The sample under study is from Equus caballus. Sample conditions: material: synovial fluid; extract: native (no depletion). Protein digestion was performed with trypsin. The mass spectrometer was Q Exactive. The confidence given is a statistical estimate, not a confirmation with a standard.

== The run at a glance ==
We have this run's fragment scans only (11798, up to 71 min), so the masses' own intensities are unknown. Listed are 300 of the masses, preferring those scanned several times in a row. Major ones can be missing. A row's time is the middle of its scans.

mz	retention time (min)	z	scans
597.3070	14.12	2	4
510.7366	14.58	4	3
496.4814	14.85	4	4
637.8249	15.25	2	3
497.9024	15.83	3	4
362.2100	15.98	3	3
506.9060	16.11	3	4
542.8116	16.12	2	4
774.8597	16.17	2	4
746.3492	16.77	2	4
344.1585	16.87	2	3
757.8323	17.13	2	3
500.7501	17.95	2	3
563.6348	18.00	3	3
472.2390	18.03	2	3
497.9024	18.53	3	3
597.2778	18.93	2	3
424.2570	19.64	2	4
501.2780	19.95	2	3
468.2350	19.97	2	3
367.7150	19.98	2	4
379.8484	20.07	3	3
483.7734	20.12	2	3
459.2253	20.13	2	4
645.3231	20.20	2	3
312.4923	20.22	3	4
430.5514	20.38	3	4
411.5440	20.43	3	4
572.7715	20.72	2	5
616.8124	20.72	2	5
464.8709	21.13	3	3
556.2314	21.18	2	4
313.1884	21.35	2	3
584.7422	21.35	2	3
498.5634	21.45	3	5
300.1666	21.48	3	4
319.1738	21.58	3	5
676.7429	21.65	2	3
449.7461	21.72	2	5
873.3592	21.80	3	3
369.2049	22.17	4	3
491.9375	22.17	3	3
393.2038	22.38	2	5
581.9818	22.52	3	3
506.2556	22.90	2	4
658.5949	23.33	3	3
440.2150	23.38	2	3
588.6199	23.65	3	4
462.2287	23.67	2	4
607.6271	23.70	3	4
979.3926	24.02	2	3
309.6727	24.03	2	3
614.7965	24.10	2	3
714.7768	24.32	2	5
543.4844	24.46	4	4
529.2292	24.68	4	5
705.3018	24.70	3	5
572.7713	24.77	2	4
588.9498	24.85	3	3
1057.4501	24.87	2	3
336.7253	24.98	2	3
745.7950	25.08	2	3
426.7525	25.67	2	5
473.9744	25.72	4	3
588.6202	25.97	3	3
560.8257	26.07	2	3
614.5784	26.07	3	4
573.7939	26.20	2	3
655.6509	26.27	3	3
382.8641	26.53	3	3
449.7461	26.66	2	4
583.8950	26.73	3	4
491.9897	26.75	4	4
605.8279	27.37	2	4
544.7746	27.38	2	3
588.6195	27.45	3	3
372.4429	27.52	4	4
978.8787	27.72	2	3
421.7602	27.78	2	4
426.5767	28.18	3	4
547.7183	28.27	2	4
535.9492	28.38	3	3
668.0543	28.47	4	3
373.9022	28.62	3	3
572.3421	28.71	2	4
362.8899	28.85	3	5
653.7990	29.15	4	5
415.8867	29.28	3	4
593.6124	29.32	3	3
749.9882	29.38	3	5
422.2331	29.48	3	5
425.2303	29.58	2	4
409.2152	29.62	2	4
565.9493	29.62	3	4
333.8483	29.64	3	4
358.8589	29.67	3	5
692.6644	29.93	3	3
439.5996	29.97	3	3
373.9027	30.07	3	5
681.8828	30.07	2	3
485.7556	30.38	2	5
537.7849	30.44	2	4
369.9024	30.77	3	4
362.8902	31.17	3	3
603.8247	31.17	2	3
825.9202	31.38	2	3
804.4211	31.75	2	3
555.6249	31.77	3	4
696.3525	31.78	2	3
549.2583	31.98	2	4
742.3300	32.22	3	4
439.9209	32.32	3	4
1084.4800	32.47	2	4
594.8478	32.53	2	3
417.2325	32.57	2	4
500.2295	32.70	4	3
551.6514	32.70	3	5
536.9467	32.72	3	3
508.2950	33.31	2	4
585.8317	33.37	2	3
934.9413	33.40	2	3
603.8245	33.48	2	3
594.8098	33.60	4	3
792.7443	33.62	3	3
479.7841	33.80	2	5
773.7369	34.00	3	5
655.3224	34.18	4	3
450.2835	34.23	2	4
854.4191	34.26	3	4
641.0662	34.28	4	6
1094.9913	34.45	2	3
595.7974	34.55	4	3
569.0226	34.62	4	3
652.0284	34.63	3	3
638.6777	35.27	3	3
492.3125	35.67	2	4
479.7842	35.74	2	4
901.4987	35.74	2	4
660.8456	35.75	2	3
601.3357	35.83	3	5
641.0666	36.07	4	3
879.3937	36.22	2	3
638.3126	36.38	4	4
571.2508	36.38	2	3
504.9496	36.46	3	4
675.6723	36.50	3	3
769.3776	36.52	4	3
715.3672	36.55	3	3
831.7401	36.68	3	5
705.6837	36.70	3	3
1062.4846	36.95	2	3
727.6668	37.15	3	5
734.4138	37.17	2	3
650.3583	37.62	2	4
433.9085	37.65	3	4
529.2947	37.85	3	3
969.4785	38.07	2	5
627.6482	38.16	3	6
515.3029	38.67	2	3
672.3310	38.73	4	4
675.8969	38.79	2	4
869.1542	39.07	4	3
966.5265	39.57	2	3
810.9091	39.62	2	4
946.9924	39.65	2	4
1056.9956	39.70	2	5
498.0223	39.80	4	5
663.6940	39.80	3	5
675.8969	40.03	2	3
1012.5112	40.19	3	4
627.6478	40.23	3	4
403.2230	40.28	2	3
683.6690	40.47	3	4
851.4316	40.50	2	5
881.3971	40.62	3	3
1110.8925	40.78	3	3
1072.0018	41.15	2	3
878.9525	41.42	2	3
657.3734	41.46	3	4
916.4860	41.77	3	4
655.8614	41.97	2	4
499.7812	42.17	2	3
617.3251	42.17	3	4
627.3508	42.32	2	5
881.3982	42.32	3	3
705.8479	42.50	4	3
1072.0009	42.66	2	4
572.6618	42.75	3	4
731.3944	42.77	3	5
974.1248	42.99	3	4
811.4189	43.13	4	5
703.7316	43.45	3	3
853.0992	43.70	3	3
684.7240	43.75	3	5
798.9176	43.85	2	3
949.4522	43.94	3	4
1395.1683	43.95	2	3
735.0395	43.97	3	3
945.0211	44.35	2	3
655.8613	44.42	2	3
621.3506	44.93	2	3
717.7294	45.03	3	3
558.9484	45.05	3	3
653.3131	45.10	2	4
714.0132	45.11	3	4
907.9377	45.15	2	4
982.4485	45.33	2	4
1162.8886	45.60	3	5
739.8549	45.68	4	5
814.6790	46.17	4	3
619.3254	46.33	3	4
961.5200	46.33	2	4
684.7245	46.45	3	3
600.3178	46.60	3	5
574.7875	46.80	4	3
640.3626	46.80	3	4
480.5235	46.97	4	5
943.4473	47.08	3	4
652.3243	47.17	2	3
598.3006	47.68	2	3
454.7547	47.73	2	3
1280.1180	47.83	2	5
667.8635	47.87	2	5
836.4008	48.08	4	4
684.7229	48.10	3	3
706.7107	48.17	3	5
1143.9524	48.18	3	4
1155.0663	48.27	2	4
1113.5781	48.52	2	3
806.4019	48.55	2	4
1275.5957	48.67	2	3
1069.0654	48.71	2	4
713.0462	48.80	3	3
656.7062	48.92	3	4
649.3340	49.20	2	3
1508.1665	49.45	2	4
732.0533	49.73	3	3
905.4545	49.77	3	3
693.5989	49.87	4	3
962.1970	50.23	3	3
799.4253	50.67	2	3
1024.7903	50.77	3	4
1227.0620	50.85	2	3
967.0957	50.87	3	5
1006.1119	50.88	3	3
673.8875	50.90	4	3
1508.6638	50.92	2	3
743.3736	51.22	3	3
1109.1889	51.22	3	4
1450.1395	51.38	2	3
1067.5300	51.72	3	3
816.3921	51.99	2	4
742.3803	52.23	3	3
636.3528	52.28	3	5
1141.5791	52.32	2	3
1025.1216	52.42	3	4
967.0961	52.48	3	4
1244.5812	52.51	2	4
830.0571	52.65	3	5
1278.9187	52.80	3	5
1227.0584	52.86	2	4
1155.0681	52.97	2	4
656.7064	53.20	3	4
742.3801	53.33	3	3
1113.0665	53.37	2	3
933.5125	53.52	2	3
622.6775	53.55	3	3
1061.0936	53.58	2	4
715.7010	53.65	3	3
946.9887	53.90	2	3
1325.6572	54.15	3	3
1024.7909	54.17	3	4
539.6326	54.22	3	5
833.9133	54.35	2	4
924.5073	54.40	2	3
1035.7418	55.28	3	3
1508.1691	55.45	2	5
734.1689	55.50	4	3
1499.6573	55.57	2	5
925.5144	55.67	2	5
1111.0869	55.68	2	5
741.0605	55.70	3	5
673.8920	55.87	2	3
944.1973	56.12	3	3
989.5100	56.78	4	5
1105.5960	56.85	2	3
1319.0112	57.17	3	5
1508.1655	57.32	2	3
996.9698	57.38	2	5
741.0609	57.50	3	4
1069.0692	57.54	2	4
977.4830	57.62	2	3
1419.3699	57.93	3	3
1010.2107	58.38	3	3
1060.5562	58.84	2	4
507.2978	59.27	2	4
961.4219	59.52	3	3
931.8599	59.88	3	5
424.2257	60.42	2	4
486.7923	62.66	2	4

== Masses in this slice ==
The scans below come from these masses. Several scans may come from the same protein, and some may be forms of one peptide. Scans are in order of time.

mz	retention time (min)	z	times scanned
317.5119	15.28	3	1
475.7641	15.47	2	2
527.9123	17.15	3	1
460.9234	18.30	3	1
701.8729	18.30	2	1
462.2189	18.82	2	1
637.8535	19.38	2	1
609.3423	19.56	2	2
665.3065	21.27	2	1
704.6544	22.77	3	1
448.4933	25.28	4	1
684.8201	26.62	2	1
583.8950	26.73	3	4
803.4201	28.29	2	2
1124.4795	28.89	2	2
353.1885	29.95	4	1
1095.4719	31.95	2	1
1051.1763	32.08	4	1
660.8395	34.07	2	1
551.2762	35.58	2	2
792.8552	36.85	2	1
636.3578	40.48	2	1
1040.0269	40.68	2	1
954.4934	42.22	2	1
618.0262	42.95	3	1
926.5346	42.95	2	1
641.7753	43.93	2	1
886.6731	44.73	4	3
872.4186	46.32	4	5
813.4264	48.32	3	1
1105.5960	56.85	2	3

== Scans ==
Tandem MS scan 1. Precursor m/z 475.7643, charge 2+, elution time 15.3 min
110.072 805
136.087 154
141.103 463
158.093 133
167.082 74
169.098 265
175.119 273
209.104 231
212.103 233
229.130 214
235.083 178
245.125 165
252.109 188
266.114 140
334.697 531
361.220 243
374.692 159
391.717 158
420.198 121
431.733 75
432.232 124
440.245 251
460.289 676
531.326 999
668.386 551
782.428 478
Top candidate: APNHAVVSR
Est. probability: 0.99
Other possibilities: none found
Protein: Serotransferrin (TF, P27425)
Marked peaks: 110.072 is imm H, 141.103 is a2, 158.093 is y1-NH3, 169.098 is b2, 175.119 is y1, 209.104 is int HA, 212.103 is int PN, 245.125 is y2-NH3, 252.109 is int NH, 266.114 is b3-NH3, 334.697 is y6(2+), 361.220 is y3, 391.717 is y7(2+), 420.198 is b4, 431.733 is y8-NH3(2+), 440.245 is y8(2+), 460.289 is y4, 531.326 is y5, 668.386 is y6, 782.428 is y7

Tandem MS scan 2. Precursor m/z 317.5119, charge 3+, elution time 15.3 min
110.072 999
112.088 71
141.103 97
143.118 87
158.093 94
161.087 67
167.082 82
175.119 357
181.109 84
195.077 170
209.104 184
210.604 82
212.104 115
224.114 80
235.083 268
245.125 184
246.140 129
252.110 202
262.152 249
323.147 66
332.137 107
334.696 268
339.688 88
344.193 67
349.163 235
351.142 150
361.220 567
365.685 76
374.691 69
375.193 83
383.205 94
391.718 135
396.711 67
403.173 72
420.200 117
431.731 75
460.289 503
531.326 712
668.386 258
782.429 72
The same neutral mass as scan 1, at another charge and at about the same time. Shared peaks include scan 1's y1, y3, y4, y5, y6, y6(2+), y7 and y7(2+).
Top candidate: APNHAVVSR
Est. probability: 0.99
Other possibilities: none found
Protein: Serotransferrin (TF, P27425)
Marked peaks: 110.072 is imm H, 112.088 is imm R-NH3, 141.103 is a2, 158.093 is y1-NH3, 175.119 is y1, 181.109 is int HA-CO, 209.104 is int HA, 210.604 is b4(2+), 212.104 is int PN, 224.114 is int NH-CO, 245.125 is y2-NH3, 252.110 is int NH, 262.152 is y2, 323.147 is int NHA, 334.696 is y6(2+), 344.193 is y3-NH3, 349.163 is int PNH, 361.220 is y3, 383.205 is y7-NH3(2+), 391.718 is y7(2+), 403.173 is b4-NH3, 420.200 is b4, 431.731 is y8-NH3(2+), 460.289 is y4, 531.326 is y5, 668.386 is y6, 782.429 is y7

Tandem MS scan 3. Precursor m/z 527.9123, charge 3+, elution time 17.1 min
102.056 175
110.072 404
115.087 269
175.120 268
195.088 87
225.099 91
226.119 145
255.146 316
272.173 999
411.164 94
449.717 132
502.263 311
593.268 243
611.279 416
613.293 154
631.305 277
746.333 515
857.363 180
Top candidate: LSHGSEPQDETEPR
Est. probability: 0.90
Other possibilities: none found
Protein: Lymphocyte specific protein 1 (LSP1, A0A9L0SA76)
Marked peaks: 102.056 is imm E, 110.072 is imm H, 175.120 is y1, 195.088 is int HG, 225.099 is int SH, 226.119 is int PQ, 255.146 is y2-NH3, 272.173 is y2, 411.164 is int HGSE, 502.263 is y4, 593.268 is b6-H2O, 611.279 is b6, 613.293 is y5-H2O, 631.305 is y5, 746.333 is y6, 857.363 is y7-NH3

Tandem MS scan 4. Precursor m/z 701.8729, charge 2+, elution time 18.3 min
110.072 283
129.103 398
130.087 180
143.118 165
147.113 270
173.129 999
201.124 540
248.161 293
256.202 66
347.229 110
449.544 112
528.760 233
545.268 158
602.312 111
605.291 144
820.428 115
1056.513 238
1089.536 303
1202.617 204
Top candidate: TVIGPDGHKEVTK plus a sodium ion in place of a proton (+21.982 Da), site not determined
Est. probability: 0.90
Other possibilities: none found
Protein: Fibrinogen alpha chain (FGA, A0A3Q2HTG2)
Marked peaks: 110.072 is imm H, 129.103 is y1-H2O, 130.087 is y1-NH3, 147.113 is y1, 173.129 is a2, 201.124 is b2, 248.161 is y2, 347.229 is y3, 528.760 is b10(2+), 545.268 is y10(2+), 820.428 is y7, 1056.513 is b10, 1089.536 is y10, 1202.617 is y11

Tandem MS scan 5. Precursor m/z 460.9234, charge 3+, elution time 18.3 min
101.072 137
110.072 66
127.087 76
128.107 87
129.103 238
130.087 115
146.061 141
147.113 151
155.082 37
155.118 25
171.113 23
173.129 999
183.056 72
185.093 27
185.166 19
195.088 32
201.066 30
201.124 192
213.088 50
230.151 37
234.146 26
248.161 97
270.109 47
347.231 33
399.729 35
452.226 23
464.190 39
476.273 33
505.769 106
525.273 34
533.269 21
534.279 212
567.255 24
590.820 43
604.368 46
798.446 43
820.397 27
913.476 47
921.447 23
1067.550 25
Compared with scan 4, the neutral mass is about 21.98 Da lighter. Recurring here: scan 4's b2, y1, y2 and y3. Shifted by that mass, divided by the ion's charge: that scan's y7 to 798.446, y10 to 1067.550, y10(2+) to 534.279.
Top candidate: TVIGPDGHKEVTK
Est. probability: 0.99
Other possibilities: none found
Protein: Fibrinogen alpha chain (FGA, A0A3Q2HTG2)
Marked peaks: 110.072 is imm H, 127.087 is int GP-CO, 129.103 is y1-H2O, 130.087 is y1-NH3, 147.113 is y1, 155.082 is int GP, 171.113 is int IG, 173.129 is a2, 185.093 is int PD-CO, 195.088 is int GH, 201.124 is b2, 213.088 is int PD, 230.151 is y2-H2O, 248.161 is y2, 270.109 is int GPD, 347.231 is y3, 399.729 is y7(2+), 452.226 is int GHKE, 476.273 is y4, 505.769 is y9(2+), 525.273 is y10-H2O(2+), 534.279 is y10(2+), 590.820 is y11(2+), 604.368 is y5, 798.446 is y7, 913.476 is y8, 1067.550 is y10

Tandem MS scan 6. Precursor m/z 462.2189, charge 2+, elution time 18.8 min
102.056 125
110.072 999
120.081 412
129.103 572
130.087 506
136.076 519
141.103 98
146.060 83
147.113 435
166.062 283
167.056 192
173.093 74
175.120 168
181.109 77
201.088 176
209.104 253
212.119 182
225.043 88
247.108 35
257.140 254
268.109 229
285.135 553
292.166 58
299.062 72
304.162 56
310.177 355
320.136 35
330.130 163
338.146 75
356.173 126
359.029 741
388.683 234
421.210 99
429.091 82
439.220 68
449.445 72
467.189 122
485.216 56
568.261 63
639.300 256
Top candidate: FHAEEYK
Est. probability: 0.99
Other possibilities: none found
Protein: Albumin (ALB, P35747)
Marked peaks: 102.056 is imm E, 110.072 is imm H, 120.081 is imm F, 129.103 is y1-H2O, 130.087 is y1-NH3, 136.076 is imm Y, 147.113 is y1, 173.093 is int AE-CO, 181.109 is int HA-CO, 201.088 is int AE, 209.104 is int HA, 257.140 is a2, 285.135 is b2, 292.166 is y2-H2O, 310.177 is y2, 320.136 is int HAE-H2O, 330.130 is int AEE, 338.146 is int HAE, 356.173 is b3, 388.683 is y6(2+), 421.210 is y3-H2O, 439.220 is y3, 467.189 is int HAEE, 485.216 is b4, 568.261 is y4, 639.300 is y5

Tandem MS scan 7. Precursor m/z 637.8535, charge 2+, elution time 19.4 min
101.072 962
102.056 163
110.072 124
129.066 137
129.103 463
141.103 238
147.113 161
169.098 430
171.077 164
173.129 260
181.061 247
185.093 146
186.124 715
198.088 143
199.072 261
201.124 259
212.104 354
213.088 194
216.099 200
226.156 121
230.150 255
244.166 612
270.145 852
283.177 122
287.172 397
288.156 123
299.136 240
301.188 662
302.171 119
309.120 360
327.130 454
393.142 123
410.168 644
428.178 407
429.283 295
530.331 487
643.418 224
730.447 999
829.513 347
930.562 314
Top candidate: ESQTVSITK[+57.0215]PK
Est. probability: 0.70
Other possibilities: something else (0.30)
Protein: Ig-like domain-containing protein (H9GZV1), if the peptide is right
Marked peaks: 101.072 is imm Q, 102.056 is a1, 129.103 is y1-H2O, 147.113 is y1, 199.072 is b2-H2O, 226.156 is y2-H2O, 244.166 is y2, 270.145 is int TVS-H2O, 288.156 is int TVS, 302.171 is int SIT, 327.130 is b3-H2O, 428.178 is b4-H2O, 429.283 is y3, 530.331 is y4, 643.418 is y5, 730.447 is y6, 829.513 is y7, 930.562 is y8

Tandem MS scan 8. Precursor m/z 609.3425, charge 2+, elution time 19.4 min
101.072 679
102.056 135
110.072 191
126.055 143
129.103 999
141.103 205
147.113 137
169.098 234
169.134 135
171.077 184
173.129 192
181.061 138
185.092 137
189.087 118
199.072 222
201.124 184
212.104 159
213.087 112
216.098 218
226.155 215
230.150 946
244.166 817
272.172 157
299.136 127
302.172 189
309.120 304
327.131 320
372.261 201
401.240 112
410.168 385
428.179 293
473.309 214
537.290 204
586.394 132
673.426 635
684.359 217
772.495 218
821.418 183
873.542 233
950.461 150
Top candidate: ESQTVSITKPK
Est. probability: 0.99
Other possibilities: none found
Protein: Ig-like domain-containing protein (H9GZV1)
Marked peaks: 101.072 is imm Q, 102.056 is a1, 129.103 is y1-H2O, 147.113 is y1, 189.087 is a2, 199.072 is b2-H2O, 226.155 is y2-H2O, 244.166 is y2, 302.172 is int SIT, 327.131 is b3-H2O, 372.261 is y3, 401.240 is int TVSI, 428.179 is b4-H2O, 473.309 is y4, 586.394 is y5, 673.426 is y6, 772.495 is y7, 873.542 is y8

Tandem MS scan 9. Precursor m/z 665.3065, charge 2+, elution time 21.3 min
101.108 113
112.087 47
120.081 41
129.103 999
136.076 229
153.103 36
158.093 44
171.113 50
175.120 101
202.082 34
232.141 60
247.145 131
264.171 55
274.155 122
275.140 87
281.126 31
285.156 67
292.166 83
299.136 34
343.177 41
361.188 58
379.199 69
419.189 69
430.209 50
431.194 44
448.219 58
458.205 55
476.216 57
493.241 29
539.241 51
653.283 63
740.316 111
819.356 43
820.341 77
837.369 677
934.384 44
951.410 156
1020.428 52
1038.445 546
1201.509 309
Top candidate: KYSNPSNC[+57.0215]FGR
Est. probability: 0.99
Other possibilities: none found
Protein: Alpha-2-macroglobulin (A2M, F6RI47)
Marked peaks: 101.108 is a1, 112.087 is imm R-NH3, 120.081 is imm F, 136.076 is imm Y, 158.093 is y1-NH3, 175.120 is y1, 202.082 is int SN, 232.141 is y2, 264.171 is a2, 274.155 is b2-H2O, 275.140 is b2-NH3, 281.126 is int SNP-H2O, 292.166 is b2, 299.136 is int SNP, 361.188 is b3-H2O, 379.199 is b3, 419.189 is y7(2+), 493.241 is b4, 539.241 is y4, 653.283 is y5, 740.316 is y6, 819.356 is y7-H2O, 820.341 is y7-NH3, 837.369 is y7, 951.410 is b8, 1020.428 is y9-H2O, 1038.445 is y9, 1201.509 is y10

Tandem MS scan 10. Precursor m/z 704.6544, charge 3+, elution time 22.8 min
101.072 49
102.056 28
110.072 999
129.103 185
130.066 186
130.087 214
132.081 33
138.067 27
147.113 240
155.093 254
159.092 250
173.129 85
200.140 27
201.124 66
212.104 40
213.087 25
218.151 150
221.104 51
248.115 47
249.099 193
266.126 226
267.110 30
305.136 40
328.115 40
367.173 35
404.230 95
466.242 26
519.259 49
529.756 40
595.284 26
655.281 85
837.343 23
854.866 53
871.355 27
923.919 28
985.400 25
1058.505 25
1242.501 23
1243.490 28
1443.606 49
Top candidate: HQTVEQN[+0.9840]TDGRNPDDWAK
Est. probability: 0.60
Other possibilities: HQTVEQ[+0.9840]NTDGRNPDDWAK (0.30)
Same sequence; the site is what is uncertain.
Protein: Serotransferrin (TF, P27425)
Marked peaks, assuming the first: 101.072 is imm Q, 102.056 is imm E, 110.072 is imm H, 129.103 is y1-H2O, 130.087 is y1-NH3, 147.113 is y1, 159.092 is imm W, 200.140 is y2-H2O, 201.124 is y2-NH3, 212.104 is int NP, 213.087 is int PD, 218.151 is y2, 248.115 is b2-H2O, 249.099 is b2-NH3, 266.126 is b2, 328.115 is int PDD, 367.173 is b3, 404.230 is y3, 466.242 is b4, 519.259 is y4, 529.756 is y9(2+), 595.284 is b5, 854.866 is b15(2+), 923.919 is y16(2+), 1058.505 is y9

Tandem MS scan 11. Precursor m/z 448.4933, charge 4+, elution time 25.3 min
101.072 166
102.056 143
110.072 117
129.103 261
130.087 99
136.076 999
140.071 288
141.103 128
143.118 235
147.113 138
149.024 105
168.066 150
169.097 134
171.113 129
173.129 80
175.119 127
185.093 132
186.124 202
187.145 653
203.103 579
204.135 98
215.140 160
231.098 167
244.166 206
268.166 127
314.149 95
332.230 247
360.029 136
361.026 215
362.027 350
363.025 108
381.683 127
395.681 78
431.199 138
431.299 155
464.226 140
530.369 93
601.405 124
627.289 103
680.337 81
Top candidate: TEPQTHYYAVAVVK[+57.0215]K
Est. probability: 0.40
Other possibilities: something else (0.60)
Protein: Serotransferrin (TF, P27425), if the peptide is right
Marked peaks: 101.072 is imm Q, 102.056 is imm E, 110.072 is imm H, 129.103 is y1-H2O, 130.087 is y1-NH3, 136.076 is imm Y, 147.113 is y1, 203.103 is a2, 231.098 is b2, 332.230 is y2, 431.299 is y3, 464.226 is int PQTH, 530.369 is y4, 601.405 is y5, 627.289 is int PQTHY

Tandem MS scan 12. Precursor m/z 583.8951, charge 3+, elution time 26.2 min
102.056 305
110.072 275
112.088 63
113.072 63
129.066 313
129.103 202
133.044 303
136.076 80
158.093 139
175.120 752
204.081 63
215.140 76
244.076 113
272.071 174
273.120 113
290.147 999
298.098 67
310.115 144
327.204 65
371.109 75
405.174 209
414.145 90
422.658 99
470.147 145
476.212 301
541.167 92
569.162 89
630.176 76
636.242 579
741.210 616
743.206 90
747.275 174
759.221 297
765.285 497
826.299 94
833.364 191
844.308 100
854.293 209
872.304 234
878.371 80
Top candidate: EC[+57.0215]C[+57.0215]HGDLLEC[+57.0215]ADDR
Est. probability: 0.99
Other possibilities: none found
Protein: Albumin (ALB, P35747)
Marked peaks: 102.056 is a1, 110.072 is imm H, 112.088 is imm R-NH3, 133.044 is imm C(cam), 158.093 is y1-NH3, 175.120 is y1, 272.071 is b2-H2O, 273.120 is y2-NH3, 290.147 is y2, 298.098 is int C[+57.0215]H, 310.115 is y5-NH3(2+), 371.109 is b6-H2O(2+), 405.174 is y3, 470.147 is int C[+57.0215]HGD, 476.212 is y4, 569.162 is b4-H2O, 636.242 is y5, 741.210 is b6-H2O, 747.275 is y6-H2O, 759.221 is b6, 765.285 is y6, 844.308 is a7, 854.293 is b7-H2O, 872.304 is b7, 878.371 is y7

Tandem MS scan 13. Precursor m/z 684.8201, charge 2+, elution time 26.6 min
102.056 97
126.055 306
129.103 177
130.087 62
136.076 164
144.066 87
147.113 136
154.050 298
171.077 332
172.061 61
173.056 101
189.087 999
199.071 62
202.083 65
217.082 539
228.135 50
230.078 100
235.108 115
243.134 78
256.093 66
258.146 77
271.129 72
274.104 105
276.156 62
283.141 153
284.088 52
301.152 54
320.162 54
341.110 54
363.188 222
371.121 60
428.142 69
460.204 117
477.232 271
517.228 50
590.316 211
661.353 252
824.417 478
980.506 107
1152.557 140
Top candidate: SEGDGVYALNSEK
Est. probability: 0.99
Other possibilities: none found
Protein: Haptoglobin (LOC100067869, F6XWM5)
Marked peaks: 102.056 is imm E, 129.103 is y1-H2O, 130.087 is y1-NH3, 136.076 is imm Y, 147.113 is y1, 173.056 is int GD, 189.087 is a2, 199.071 is b2-H2O, 202.083 is int NS, 217.082 is b2, 228.135 is int LN, 230.078 is int GDG, 235.108 is int YA, 256.093 is b3-H2O, 258.146 is y2-H2O, 274.104 is b3, 276.156 is y2, 320.162 is int GVY, 363.188 is y3, 371.121 is b4-H2O, 428.142 is b5-H2O, 460.204 is y4-NH3, 477.232 is y4, 590.316 is y5, 661.353 is y6, 824.417 is y7, 980.506 is y9, 1152.557 is y11

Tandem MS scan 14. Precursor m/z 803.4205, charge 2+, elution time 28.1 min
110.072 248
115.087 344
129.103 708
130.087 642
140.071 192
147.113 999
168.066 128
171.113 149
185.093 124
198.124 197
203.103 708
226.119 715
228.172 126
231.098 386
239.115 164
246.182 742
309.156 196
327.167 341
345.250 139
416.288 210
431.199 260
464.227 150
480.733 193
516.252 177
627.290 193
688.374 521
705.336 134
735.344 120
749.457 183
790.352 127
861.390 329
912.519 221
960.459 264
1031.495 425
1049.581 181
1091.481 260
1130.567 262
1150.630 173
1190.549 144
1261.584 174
Top candidate: TEPQTHYYAVAVVK
Est. probability: 0.99
Other possibilities: none found
Protein: Serotransferrin (TF, P27425)
Marked peaks: 110.072 is imm H, 129.103 is y1-H2O, 130.087 is y1-NH3, 147.113 is y1, 171.113 is int AV, 198.124 is int PQ-CO, 203.103 is a2, 226.119 is int PQ, 228.172 is y2-H2O, 231.098 is b2, 239.115 is int TH, 246.182 is y2, 309.156 is int PQT-H2O, 327.167 is int PQT, 345.250 is y3, 416.288 is y4, 464.227 is int PQTH, 627.290 is int PQTHY, 688.374 is y12(2+), 749.457 is y7, 790.352 is int PQTHYY, 912.519 is y8, 1049.581 is y9, 1091.481 is b9, 1150.630 is y10, 1190.549 is b10, 1261.584 is b11

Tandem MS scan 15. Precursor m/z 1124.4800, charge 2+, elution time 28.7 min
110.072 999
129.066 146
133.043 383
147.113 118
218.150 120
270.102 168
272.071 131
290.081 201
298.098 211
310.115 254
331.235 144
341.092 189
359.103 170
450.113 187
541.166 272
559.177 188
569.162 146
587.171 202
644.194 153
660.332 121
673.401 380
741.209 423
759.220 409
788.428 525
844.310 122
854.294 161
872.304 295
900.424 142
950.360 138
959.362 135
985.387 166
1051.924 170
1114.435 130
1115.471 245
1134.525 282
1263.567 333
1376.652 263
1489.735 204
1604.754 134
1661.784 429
Against scan 12, the neutral mass is about 498.28 Da heavier. Shared peaks include that scan's b6 and b7. Moved by the same mass: that scan's y1 to 673.401 (y6 here), y2 to 788.428 (y7 here), y5 to 1134.525 (y10 here), y6 to 1263.567 (y11 here), y7 to 1376.652 (y12 here).
Top candidate: EC[+57.0215]C[+57.0215]HGDLLEC[+57.0215]ADDRADLAK
Est. probability: 0.99
Other possibilities: none found
Protein: Albumin (ALB, P35747)
Marked peaks: 110.072 is imm H, 133.043 is imm C(cam), 147.113 is y1, 218.150 is y2, 270.102 is int C[+57.0215]H-CO, 272.071 is b2-H2O, 290.081 is b2, 298.098 is int C[+57.0215]H, 310.115 is int HGD, 331.235 is y3, 450.113 is b3, 559.177 is a4, 569.162 is b4-H2O, 587.171 is b4, 644.194 is b5, 673.401 is y6, 741.209 is b6-H2O, 759.220 is b6, 788.428 is y7, 844.310 is a7, 854.294 is b7-H2O, 872.304 is b7, 950.360 is b16-H2O(2+), 959.362 is b16(2+), 985.387 is b8, 1114.435 is b9, 1115.471 is precursor-H2O(2+), 1134.525 is y10, 1263.567 is y11, 1376.652 is y12, 1489.735 is y13, 1604.754 is y14, 1661.784 is y15

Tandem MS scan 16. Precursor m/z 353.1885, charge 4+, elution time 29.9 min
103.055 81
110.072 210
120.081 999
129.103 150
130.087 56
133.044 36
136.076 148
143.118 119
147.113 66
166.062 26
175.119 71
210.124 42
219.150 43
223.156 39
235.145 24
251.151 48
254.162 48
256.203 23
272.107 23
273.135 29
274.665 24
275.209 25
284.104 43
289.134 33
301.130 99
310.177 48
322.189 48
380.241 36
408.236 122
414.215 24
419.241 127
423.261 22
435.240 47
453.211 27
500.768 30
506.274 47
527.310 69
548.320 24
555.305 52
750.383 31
Top candidate: FVYHLSDLC[+57.0215]KK
Est. probability: 0.99
Other possibilities: none found
Protein: Joining chain of multimeric IgA and IgM (A0A9L0RV55)
Marked peaks: 110.072 is imm H, 120.081 is imm F, 129.103 is y1-H2O, 130.087 is y1-NH3, 133.044 is imm C(cam), 136.076 is imm Y, 147.113 is y1, 219.150 is a2, 223.156 is int HL-CO, 251.151 is int HL, 273.135 is int YH-CO, 274.665 is y4(2+), 275.209 is y2, 289.134 is int C[+57.0215]K, 301.130 is int YH, 414.215 is int YHL, 435.240 is y3, 453.211 is int HLSD, 500.768 is y8(2+), 548.320 is y4, 750.383 is y6

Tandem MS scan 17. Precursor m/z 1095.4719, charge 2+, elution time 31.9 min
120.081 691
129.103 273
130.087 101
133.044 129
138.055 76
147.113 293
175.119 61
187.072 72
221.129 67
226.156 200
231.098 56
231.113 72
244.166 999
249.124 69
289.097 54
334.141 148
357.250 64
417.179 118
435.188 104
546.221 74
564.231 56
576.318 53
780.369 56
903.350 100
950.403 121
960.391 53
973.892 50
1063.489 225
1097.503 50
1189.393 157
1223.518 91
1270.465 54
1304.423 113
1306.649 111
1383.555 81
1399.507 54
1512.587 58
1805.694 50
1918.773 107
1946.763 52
Top candidate: ADFTEC[+57.0215]C[+57.0215]PADDKAGC[+57.0215]LIPK and a sodium ion in place of a proton (+21.982 Da), position not fixed by the fragments
Est. probability: 0.90
Other possibilities: none found
Protein: a variant or close relative of Albumin (ALB, P35747)
Marked peaks: 120.081 is imm F, 129.103 is y1-H2O, 130.087 is y1-NH3, 133.044 is imm C(cam), 147.113 is y1, 187.072 is b2, 221.129 is int FT-CO, 226.156 is y2-H2O, 231.098 is int TE, 231.113 is int FT-H2O, 244.166 is y2, 249.124 is int FT, 289.097 is int AGC[+57.0215], 334.141 is b3, 357.250 is y3, 417.179 is b4-H2O, 435.188 is b4, 546.221 is b5-H2O, 564.231 is b5, 973.892 is b17(2+), 1189.393 is b10, 1304.423 is b11, 1306.649 is y12, 1918.773 is a17, 1946.763 is b17

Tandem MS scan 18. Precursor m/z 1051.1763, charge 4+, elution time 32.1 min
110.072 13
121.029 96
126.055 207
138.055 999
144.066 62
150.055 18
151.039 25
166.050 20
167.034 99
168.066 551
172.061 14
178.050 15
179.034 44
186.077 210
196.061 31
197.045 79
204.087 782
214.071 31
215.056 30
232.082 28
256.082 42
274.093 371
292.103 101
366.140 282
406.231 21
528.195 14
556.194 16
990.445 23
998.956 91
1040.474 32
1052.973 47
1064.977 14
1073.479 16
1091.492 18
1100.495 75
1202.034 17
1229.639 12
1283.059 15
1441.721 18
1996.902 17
Top candidate: unassigned

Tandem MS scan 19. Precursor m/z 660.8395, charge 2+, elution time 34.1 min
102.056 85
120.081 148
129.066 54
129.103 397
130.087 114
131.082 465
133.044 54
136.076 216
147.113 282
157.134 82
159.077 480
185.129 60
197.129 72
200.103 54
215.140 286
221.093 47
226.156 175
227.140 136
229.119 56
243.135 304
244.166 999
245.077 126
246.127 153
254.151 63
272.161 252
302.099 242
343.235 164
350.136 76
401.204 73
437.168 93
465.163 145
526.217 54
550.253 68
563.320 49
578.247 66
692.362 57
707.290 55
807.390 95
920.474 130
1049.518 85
Top candidate: SALELDEGYVPK
Est. probability: 0.99
Other possibilities: none found
Protein: Albumin (ALB, P35747)
Marked peaks: 102.056 is imm E, 129.103 is y1-H2O, 130.087 is y1-NH3, 131.082 is a2, 136.076 is imm Y, 147.113 is y1, 157.134 is int AL-CO, 159.077 is b2, 185.129 is int AL, 197.129 is int VP, 215.140 is int LE-CO, 221.093 is int GY, 226.156 is y2-H2O, 227.140 is y2-NH3, 229.119 is int LD, 243.135 is int LE, 244.166 is y2, 245.077 is int DE, 254.151 is b3-H2O, 272.161 is b3, 302.099 is int DEG, 343.235 is y3, 350.136 is int EGY, 401.204 is b4, 465.163 is int DEGY, 563.320 is y5, 692.362 is y6, 807.390 is y7, 920.474 is y8, 1049.518 is y9

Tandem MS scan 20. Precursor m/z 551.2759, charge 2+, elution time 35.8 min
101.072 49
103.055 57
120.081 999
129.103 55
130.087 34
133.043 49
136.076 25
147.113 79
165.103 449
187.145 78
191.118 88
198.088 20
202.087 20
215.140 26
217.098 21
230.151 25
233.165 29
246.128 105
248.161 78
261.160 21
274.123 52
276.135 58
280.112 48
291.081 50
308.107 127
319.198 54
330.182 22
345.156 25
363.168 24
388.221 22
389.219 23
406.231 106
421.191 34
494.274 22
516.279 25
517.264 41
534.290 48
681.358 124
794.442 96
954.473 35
Top candidate: FC[+57.0215]LFQSATK
Est. probability: 0.99
Other possibilities: none found
Protein: Serotransferrin (TF, P27425)
Marked peaks: 101.072 is imm Q, 120.081 is imm F, 129.103 is y1-H2O, 130.087 is y1-NH3, 133.043 is imm C(cam), 147.113 is y1, 230.151 is y2-H2O, 233.165 is int LF-CO, 246.128 is int C[+57.0215]L-CO, 248.161 is y2, 261.160 is int LF, 274.123 is int C[+57.0215]L, 276.135 is int FQ, 280.112 is a2, 308.107 is b2, 319.198 is y3, 345.156 is int FQS-H2O, 363.168 is int FQS, 388.221 is y4-H2O, 389.219 is int LFQ, 406.231 is y4, 421.191 is b3, 516.279 is y5-H2O, 517.264 is y5-NH3, 534.290 is y5, 681.358 is y6, 794.442 is y7, 954.473 is y8

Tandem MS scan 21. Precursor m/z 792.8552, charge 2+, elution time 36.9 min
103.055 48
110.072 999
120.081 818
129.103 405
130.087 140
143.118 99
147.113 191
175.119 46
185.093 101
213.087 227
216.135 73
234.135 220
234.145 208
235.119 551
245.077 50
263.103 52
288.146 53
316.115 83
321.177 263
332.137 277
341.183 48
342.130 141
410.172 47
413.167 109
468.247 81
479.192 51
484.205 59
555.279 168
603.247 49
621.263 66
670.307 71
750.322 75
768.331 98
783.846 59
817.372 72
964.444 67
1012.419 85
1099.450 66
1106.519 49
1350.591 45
Top candidate: HPDEAAFFDSFSSK
Est. probability: 0.99
Other possibilities: none found
Protein: Fibrinogen alpha chain (FGA, A0A3Q2HTG2)
Marked peaks: 110.072 is imm H, 120.081 is imm F, 129.103 is y1-H2O, 130.087 is y1-NH3, 147.113 is y1, 185.093 is int PD-CO, 213.087 is int PD, 216.135 is y2-H2O, 234.145 is y2, 235.119 is b2, 245.077 is int DE, 263.103 is int FD, 316.115 is int DEA, 321.177 is y3, 332.137 is b3-H2O, 342.130 is int PDE, 410.172 is int FFD, 413.167 is int PDEA, 468.247 is y4, 479.192 is b4, 484.205 is int PDEAA, 555.279 is y5, 621.263 is b6, 670.307 is y6, 750.322 is b7-H2O, 768.331 is b7, 783.846 is precursor-H2O(2+), 817.372 is y7, 964.444 is y8, 1012.419 is b9-H2O, 1099.450 is b10-H2O, 1106.519 is y10, 1350.591 is y12

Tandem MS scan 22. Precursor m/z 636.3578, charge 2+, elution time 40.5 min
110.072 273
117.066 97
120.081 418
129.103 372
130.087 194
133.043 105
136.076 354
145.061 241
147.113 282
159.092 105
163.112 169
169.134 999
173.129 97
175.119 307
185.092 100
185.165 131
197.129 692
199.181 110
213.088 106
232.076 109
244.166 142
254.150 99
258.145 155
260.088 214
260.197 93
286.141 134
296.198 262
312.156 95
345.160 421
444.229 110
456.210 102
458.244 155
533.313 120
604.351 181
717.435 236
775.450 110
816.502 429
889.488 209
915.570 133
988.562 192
Top candidate: SGDPVVIAC[+57.0215]LIK
Est. probability: 0.99
Other possibilities: none found
Protein: Ig-like domain-containing protein (H9GZV1)
Marked peaks: 117.066 is a2, 129.103 is y1-H2O, 130.087 is y1-NH3, 133.043 is imm C(cam), 145.061 is b2, 147.113 is y1, 260.088 is b3, 260.197 is y2, 296.198 is int PVV, 312.156 is int DPV, 345.160 is int IAC[+57.0215], 444.229 is int VIAC[+57.0215], 456.210 is b5, 458.244 is int IAC[+57.0215]L, 533.313 is y4, 604.351 is y5, 717.435 is y6, 816.502 is y7, 915.570 is y8

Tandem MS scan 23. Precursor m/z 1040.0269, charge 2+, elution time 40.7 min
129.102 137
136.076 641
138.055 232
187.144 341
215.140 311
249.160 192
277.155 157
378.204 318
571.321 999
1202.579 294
Top candidate: TLYLADTVPTNFGDPAGAQK
Est. probability: 0.60
Other possibilities: something else (0.40)
Protein: Serpin family A member 5 (SERPINA5, F6R5Y2), if the peptide is right
Marked peaks: 129.102 is y1-H2O, 136.076 is imm Y, 187.144 is a2, 215.140 is b2, 249.160 is int LY-CO, 277.155 is int LY, 378.204 is b3, 571.321 is y6, 1202.579 is y12

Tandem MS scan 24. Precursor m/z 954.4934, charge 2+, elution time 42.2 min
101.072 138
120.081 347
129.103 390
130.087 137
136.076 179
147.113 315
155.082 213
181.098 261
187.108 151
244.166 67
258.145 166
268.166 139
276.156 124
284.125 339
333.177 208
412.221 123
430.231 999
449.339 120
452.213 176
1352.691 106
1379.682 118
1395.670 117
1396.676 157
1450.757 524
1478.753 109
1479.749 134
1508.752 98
Top candidate: VSVNLEESPAFLAVPGEK and a sodium ion in place of a proton (+21.982 Da), position not fixed by the fragments
Est. probability: 0.40
Other possibilities: something else (0.60)
Protein: Alpha-2-macroglobulin (A2M, F6RI47), if the peptide is right
Marked peaks: 120.081 is imm F, 129.103 is y1-H2O, 130.087 is y1-NH3, 147.113 is y1, 155.082 is int PG, 187.108 is b2, 258.145 is y2-H2O, 268.166 is b3-H2O, 276.156 is y2, 284.125 is int PGE, 333.177 is y3, 412.221 is y4-H2O, 430.231 is y4, 1379.682 is b13, 1395.670 is y13, 1396.676 is y13 13C, 1450.757 is a14, 1478.753 is b14, 1479.749 is b14 13C, 1508.752 is y14

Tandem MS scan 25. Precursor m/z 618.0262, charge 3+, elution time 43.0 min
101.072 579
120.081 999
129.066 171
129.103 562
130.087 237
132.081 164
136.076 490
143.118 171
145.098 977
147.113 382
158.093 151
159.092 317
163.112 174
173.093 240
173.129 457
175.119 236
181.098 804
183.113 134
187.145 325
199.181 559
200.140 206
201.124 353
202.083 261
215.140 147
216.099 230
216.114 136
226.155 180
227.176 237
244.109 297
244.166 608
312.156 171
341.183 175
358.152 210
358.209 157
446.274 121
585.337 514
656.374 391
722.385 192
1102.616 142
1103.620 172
Top candidate: LLGVDTLVVTNAAGGLNPK
Est. probability: 0.90
Other possibilities: none found
Protein: a variant or close relative of Purine nucleoside phosphorylase (LOC100072592, F7AZD1)
Marked peaks: 129.103 is y1-H2O, 130.087 is y1-NH3, 147.113 is y1, 199.181 is a2, 226.155 is y2-H2O, 227.176 is b2, 244.166 is y2, 341.183 is y3-NH3, 358.209 is y3, 585.337 is y6, 656.374 is y7

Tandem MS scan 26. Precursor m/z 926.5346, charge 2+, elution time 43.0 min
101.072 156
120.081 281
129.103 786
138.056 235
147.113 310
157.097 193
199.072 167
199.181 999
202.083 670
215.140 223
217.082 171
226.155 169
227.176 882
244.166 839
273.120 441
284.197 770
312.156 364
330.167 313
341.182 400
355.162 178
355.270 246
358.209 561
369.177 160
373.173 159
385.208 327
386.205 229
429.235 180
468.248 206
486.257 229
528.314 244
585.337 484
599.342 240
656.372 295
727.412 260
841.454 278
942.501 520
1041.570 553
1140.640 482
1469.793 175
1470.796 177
The same neutral mass as scan 25, at another charge and at about the same time. Recurring here: that scan's b2, y1, y2, y3, y6 and y7.
Top candidate: LLGVDTLVVTNAAGGLNPK
Est. probability: 0.99
Other possibilities: none found
Protein: a variant or close relative of Purine nucleoside phosphorylase (LOC100072592, F7AZD1)
Marked peaks: 129.103 is y1-H2O, 147.113 is y1, 157.097 is int GV, 199.072 is int DT-H2O, 199.181 is a2, 215.140 is int TL, 217.082 is int DT, 226.155 is y2-H2O, 227.176 is b2, 244.166 is y2, 284.197 is b3, 312.156 is int DTL-H2O, 330.167 is int DTL, 341.182 is y3-NH3, 358.209 is y3, 373.173 is int GVDT, 385.208 is int LGVD, 386.205 is int VTNA, 429.235 is int VDTL, 528.314 is y5, 585.337 is y6, 599.342 is b6, 656.372 is y7, 727.412 is y8, 841.454 is y9, 942.501 is y10, 1041.570 is y11, 1140.640 is y12, 1469.793 is y15, 1470.796 is y15 13C

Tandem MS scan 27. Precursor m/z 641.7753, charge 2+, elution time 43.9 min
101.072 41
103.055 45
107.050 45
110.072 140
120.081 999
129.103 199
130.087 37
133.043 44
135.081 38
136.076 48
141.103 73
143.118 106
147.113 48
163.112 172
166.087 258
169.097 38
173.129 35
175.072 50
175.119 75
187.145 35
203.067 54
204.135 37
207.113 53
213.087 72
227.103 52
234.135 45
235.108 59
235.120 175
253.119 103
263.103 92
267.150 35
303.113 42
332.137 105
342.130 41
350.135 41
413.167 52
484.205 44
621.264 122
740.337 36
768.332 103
Relative to scan 21, the neutral mass is about 302.16 Da lighter. Recurring here: that scan's b2, b6 and b7. Moved by the same mass: scan 21's y4 to 166.087 (y1 here), y5 to 253.119 (y2 here).
Top candidate: HPDEAAFFDSF
Est. probability: 0.99
Other possibilities: none found
Protein: Fibrinogen alpha chain (FGA, A0A3Q2HTG2)
Marked peaks: 110.072 is imm H, 120.081 is imm F, 166.087 is y1, 175.072 is int DS-CO, 203.067 is int DS, 213.087 is int PD, 235.108 is y2-H2O, 235.120 is b2, 253.119 is y2, 263.103 is int FD, 332.137 is b3-H2O, 342.130 is int PDE, 350.135 is y3-H2O, 413.167 is int PDEA, 484.205 is int PDEAA, 621.264 is b6, 740.337 is a7, 768.332 is b7

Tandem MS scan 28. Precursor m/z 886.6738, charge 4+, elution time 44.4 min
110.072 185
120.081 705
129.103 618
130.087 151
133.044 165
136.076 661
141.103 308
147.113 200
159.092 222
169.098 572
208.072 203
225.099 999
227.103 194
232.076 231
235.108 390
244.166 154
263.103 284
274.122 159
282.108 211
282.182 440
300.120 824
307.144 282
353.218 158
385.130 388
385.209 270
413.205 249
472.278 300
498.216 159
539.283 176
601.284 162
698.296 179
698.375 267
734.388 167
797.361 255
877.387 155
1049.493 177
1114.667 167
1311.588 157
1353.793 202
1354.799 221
Top candidate: SHC[+57.0215]IAEVKEDDLPSDLPALAADFAEDK[+57.0215]EIC[+57.0215]K
Est. probability: 0.20
Other possibilities: SHC[+57.0215]IAEVKEDDLPSDLPALAADFAEDKE[+57.0215]IC[+57.0215]K (0.15); something else (0.65)
Same sequence; the site is what is uncertain.
Protein: Albumin (ALB, P35747), if the peptide is right
Marked peaks, assuming the first: 110.072 is imm H, 120.081 is imm F, 129.103 is y1-H2O, 130.087 is y1-NH3, 133.044 is imm C(cam), 147.113 is y1, 225.099 is b2, 282.108 is int PSD-H2O, 282.182 is int LPA, 300.120 is int PSD, 307.144 is y2, 353.218 is int PALA, 385.130 is b3, 413.205 is int DLPS, 498.216 is b4, 539.283 is int PALAAD, 698.296 is b6, 734.388 is y5, 797.361 is b7, 1049.493 is y8, 1311.588 is y10

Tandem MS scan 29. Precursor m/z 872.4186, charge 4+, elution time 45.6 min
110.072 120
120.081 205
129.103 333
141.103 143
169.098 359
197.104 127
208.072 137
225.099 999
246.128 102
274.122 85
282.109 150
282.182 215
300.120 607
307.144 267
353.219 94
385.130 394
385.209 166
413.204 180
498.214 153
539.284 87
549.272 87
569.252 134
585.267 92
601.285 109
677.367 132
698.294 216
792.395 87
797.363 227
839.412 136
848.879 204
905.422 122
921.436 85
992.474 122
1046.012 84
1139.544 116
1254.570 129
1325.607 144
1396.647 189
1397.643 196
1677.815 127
Top candidate: SHC[+57.0215]IAEVKEDDLPSDLPALAADFAEDKEIC[+57.0215]K
Est. probability: 0.99
Other possibilities: none found
Protein: Albumin (ALB, P35747)
Marked peaks: 110.072 is imm H, 120.081 is imm F, 129.103 is y1-H2O, 141.103 is int PA-CO, 169.098 is int PA, 197.104 is a2, 225.099 is b2, 246.128 is int C[+57.0215]I-CO, 274.122 is int C[+57.0215]I, 282.109 is int PSD-H2O, 282.182 is int LPA, 300.120 is int PSD, 307.144 is y2, 353.219 is int PALA, 385.130 is b3, 413.204 is int DLPS, 498.214 is b4, 539.284 is int PALAAD, 549.272 is y4, 569.252 is b5, 585.267 is b10(2+), 677.367 is y5, 698.294 is b6, 792.395 is y6, 797.363 is b7, 839.412 is y15(2+), 848.879 is b15(2+), 905.422 is b16(2+), 921.436 is y7, 992.474 is y8, 1046.012 is b19(2+), 1139.544 is y9, 1254.570 is y10, 1325.607 is y11, 1396.647 is y12, 1397.643 is b12, 1677.815 is y15

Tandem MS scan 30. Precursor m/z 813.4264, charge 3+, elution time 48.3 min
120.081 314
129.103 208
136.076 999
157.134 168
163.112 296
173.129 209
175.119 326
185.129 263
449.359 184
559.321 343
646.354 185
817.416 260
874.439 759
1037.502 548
Top candidate: IAYELSLQEALAVYGGNSPSSLR
Est. probability: 0.90
Other possibilities: none found
Protein: Amine oxidase (G6PC1, F7DLT3)
Marked peaks: 136.076 is imm Y, 157.134 is a2, 175.119 is y1, 185.129 is b2, 559.321 is y5, 646.354 is y6, 817.416 is y8, 874.439 is y9, 1037.502 is y10

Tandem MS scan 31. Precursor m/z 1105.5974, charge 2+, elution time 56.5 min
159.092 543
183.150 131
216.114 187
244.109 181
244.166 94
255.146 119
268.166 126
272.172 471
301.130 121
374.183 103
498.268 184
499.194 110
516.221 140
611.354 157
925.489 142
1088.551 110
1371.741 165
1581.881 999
Top candidate: SAGWNIPIGLLYWQLPEPR
Est. probability: 0.90
Other possibilities: none found
Protein: Serotransferrin (TF, P27425)
Marked peaks: 159.092 is imm W, 216.114 is int GW-CO, 244.109 is int GW, 255.146 is y2-NH3, 268.166 is int PIG, 272.172 is y2, 301.130 is int WN, 498.268 is y4, 499.194 is b5-NH3, 516.221 is b5, 611.354 is y5, 925.489 is y7, 1088.551 is y8, 1371.741 is y11, 1581.881 is y13

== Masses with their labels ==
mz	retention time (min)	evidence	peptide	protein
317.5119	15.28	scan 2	APNHAVVSR	TF
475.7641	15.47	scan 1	APNHAVVSR	TF
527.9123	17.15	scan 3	LSHGSEPQDETEPR	LSP1
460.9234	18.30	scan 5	TVIGPDGHKEVTK	FGA
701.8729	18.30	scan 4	TVIGPDGHKEVTK, carrying a sodium ion in place of a proton (+21.982 Da) at an undetermined site	FGA
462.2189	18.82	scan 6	FHAEEYK	ALB
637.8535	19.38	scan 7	ESQTVSITK[+57.0215]PK (uncertain)	Ig-like domain-containing protein (H9GZV1), if the peptide is right
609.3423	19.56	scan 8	ESQTVSITKPK	Ig-like domain-containing protein (H9GZV1)
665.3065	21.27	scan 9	KYSNPSNC[+57.0215]FGR	A2M
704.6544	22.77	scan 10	HQTVEQN[+0.9840]TDGRNPDDWAK (site uncertain)	TF
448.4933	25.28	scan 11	TEPQTHYYAVAVVK[+57.0215]K (only a guess)	TF, if the peptide is right
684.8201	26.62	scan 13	SEGDGVYALNSEK	Haptoglobin (F6XWM5)
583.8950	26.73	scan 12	EC[+57.0215]C[+57.0215]HGDLLEC[+57.0215]ADDR	ALB
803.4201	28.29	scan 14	TEPQTHYYAVAVVK	TF
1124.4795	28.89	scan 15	EC[+57.0215]C[+57.0215]HGDLLEC[+57.0215]ADDRADLAK	ALB
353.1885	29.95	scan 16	FVYHLSDLC[+57.0215]KK	Joining chain of multimeric IgA and IgM (A0A9L0RV55)
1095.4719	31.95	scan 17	ADFTEC[+57.0215]C[+57.0215]PADDKAGC[+57.0215]LIPK plus a sodium ion in place of a proton (+21.982 Da), site not determined	a variant or close relative of ALB
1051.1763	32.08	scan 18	unlabelled	-
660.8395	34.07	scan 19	SALELDEGYVPK	ALB
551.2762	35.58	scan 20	FC[+57.0215]LFQSATK	TF
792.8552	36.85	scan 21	HPDEAAFFDSFSSK	FGA
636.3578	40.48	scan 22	SGDPVVIAC[+57.0215]LIK	Ig-like domain-containing protein (H9GZV1)
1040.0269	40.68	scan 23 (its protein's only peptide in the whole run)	TLYLADTVPTNFGDPAGAQK (uncertain)	SERPINA5, if the peptide is right (rests on one peptide)
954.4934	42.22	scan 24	VSVNLEESPAFLAVPGEK, carrying a sodium ion in place of a proton (+21.982 Da) at an undetermined site (only a guess)	A2M, if the peptide is right
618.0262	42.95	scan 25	LLGVDTLVVTNAAGGLNPK	a variant or close relative of Purine nucleoside phosphorylase (F7AZD1)
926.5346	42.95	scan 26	LLGVDTLVVTNAAGGLNPK	a variant or close relative of Purine nucleoside phosphorylase (F7AZD1)
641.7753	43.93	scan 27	HPDEAAFFDSF	FGA
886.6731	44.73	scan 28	SHC[+57.0215]IAEVKEDDLPSDLPALAADFAEDK[+57.0215]EIC[+57.0215]K (only a guess)	ALB, if the peptide is right
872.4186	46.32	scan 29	SHC[+57.0215]IAEVKEDDLPSDLPALAADFAEDKEIC[+57.0215]K	ALB
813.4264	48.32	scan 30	IAYELSLQEALAVYGGNSPSSLR	G6PC1
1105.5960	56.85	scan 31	SAGWNIPIGLLYWQLPEPR	TF

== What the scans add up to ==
- Scans 1, 2, 10, 14, 20 and 31: 5 peptides of Serotransferrin (TF, P27425). These scans cover residues 105-118, 141-159, 562-579, 609-617 and 646-654 of its 706 residues. Scan 11 may belong here too.
- Scans 4, 5, 21 and 27: 3 peptides of Fibrinogen alpha chain (FGA, A0A3Q2HTG2). These scans cover residues 574-586 and 622-635 of its 733 residues.
- Scans 6, 12, 15, 17, 19 and 29: 6 peptides of Albumin (ALB, P35747) or of its close relatives. Scan 28 may belong here too.
- Scans 8 and 22: 2 peptides of Ig-like domain-containing protein (H9GZV1). These scans cover residues 34-45 and 221-231 of its 362 residues. Scan 7 may belong here too.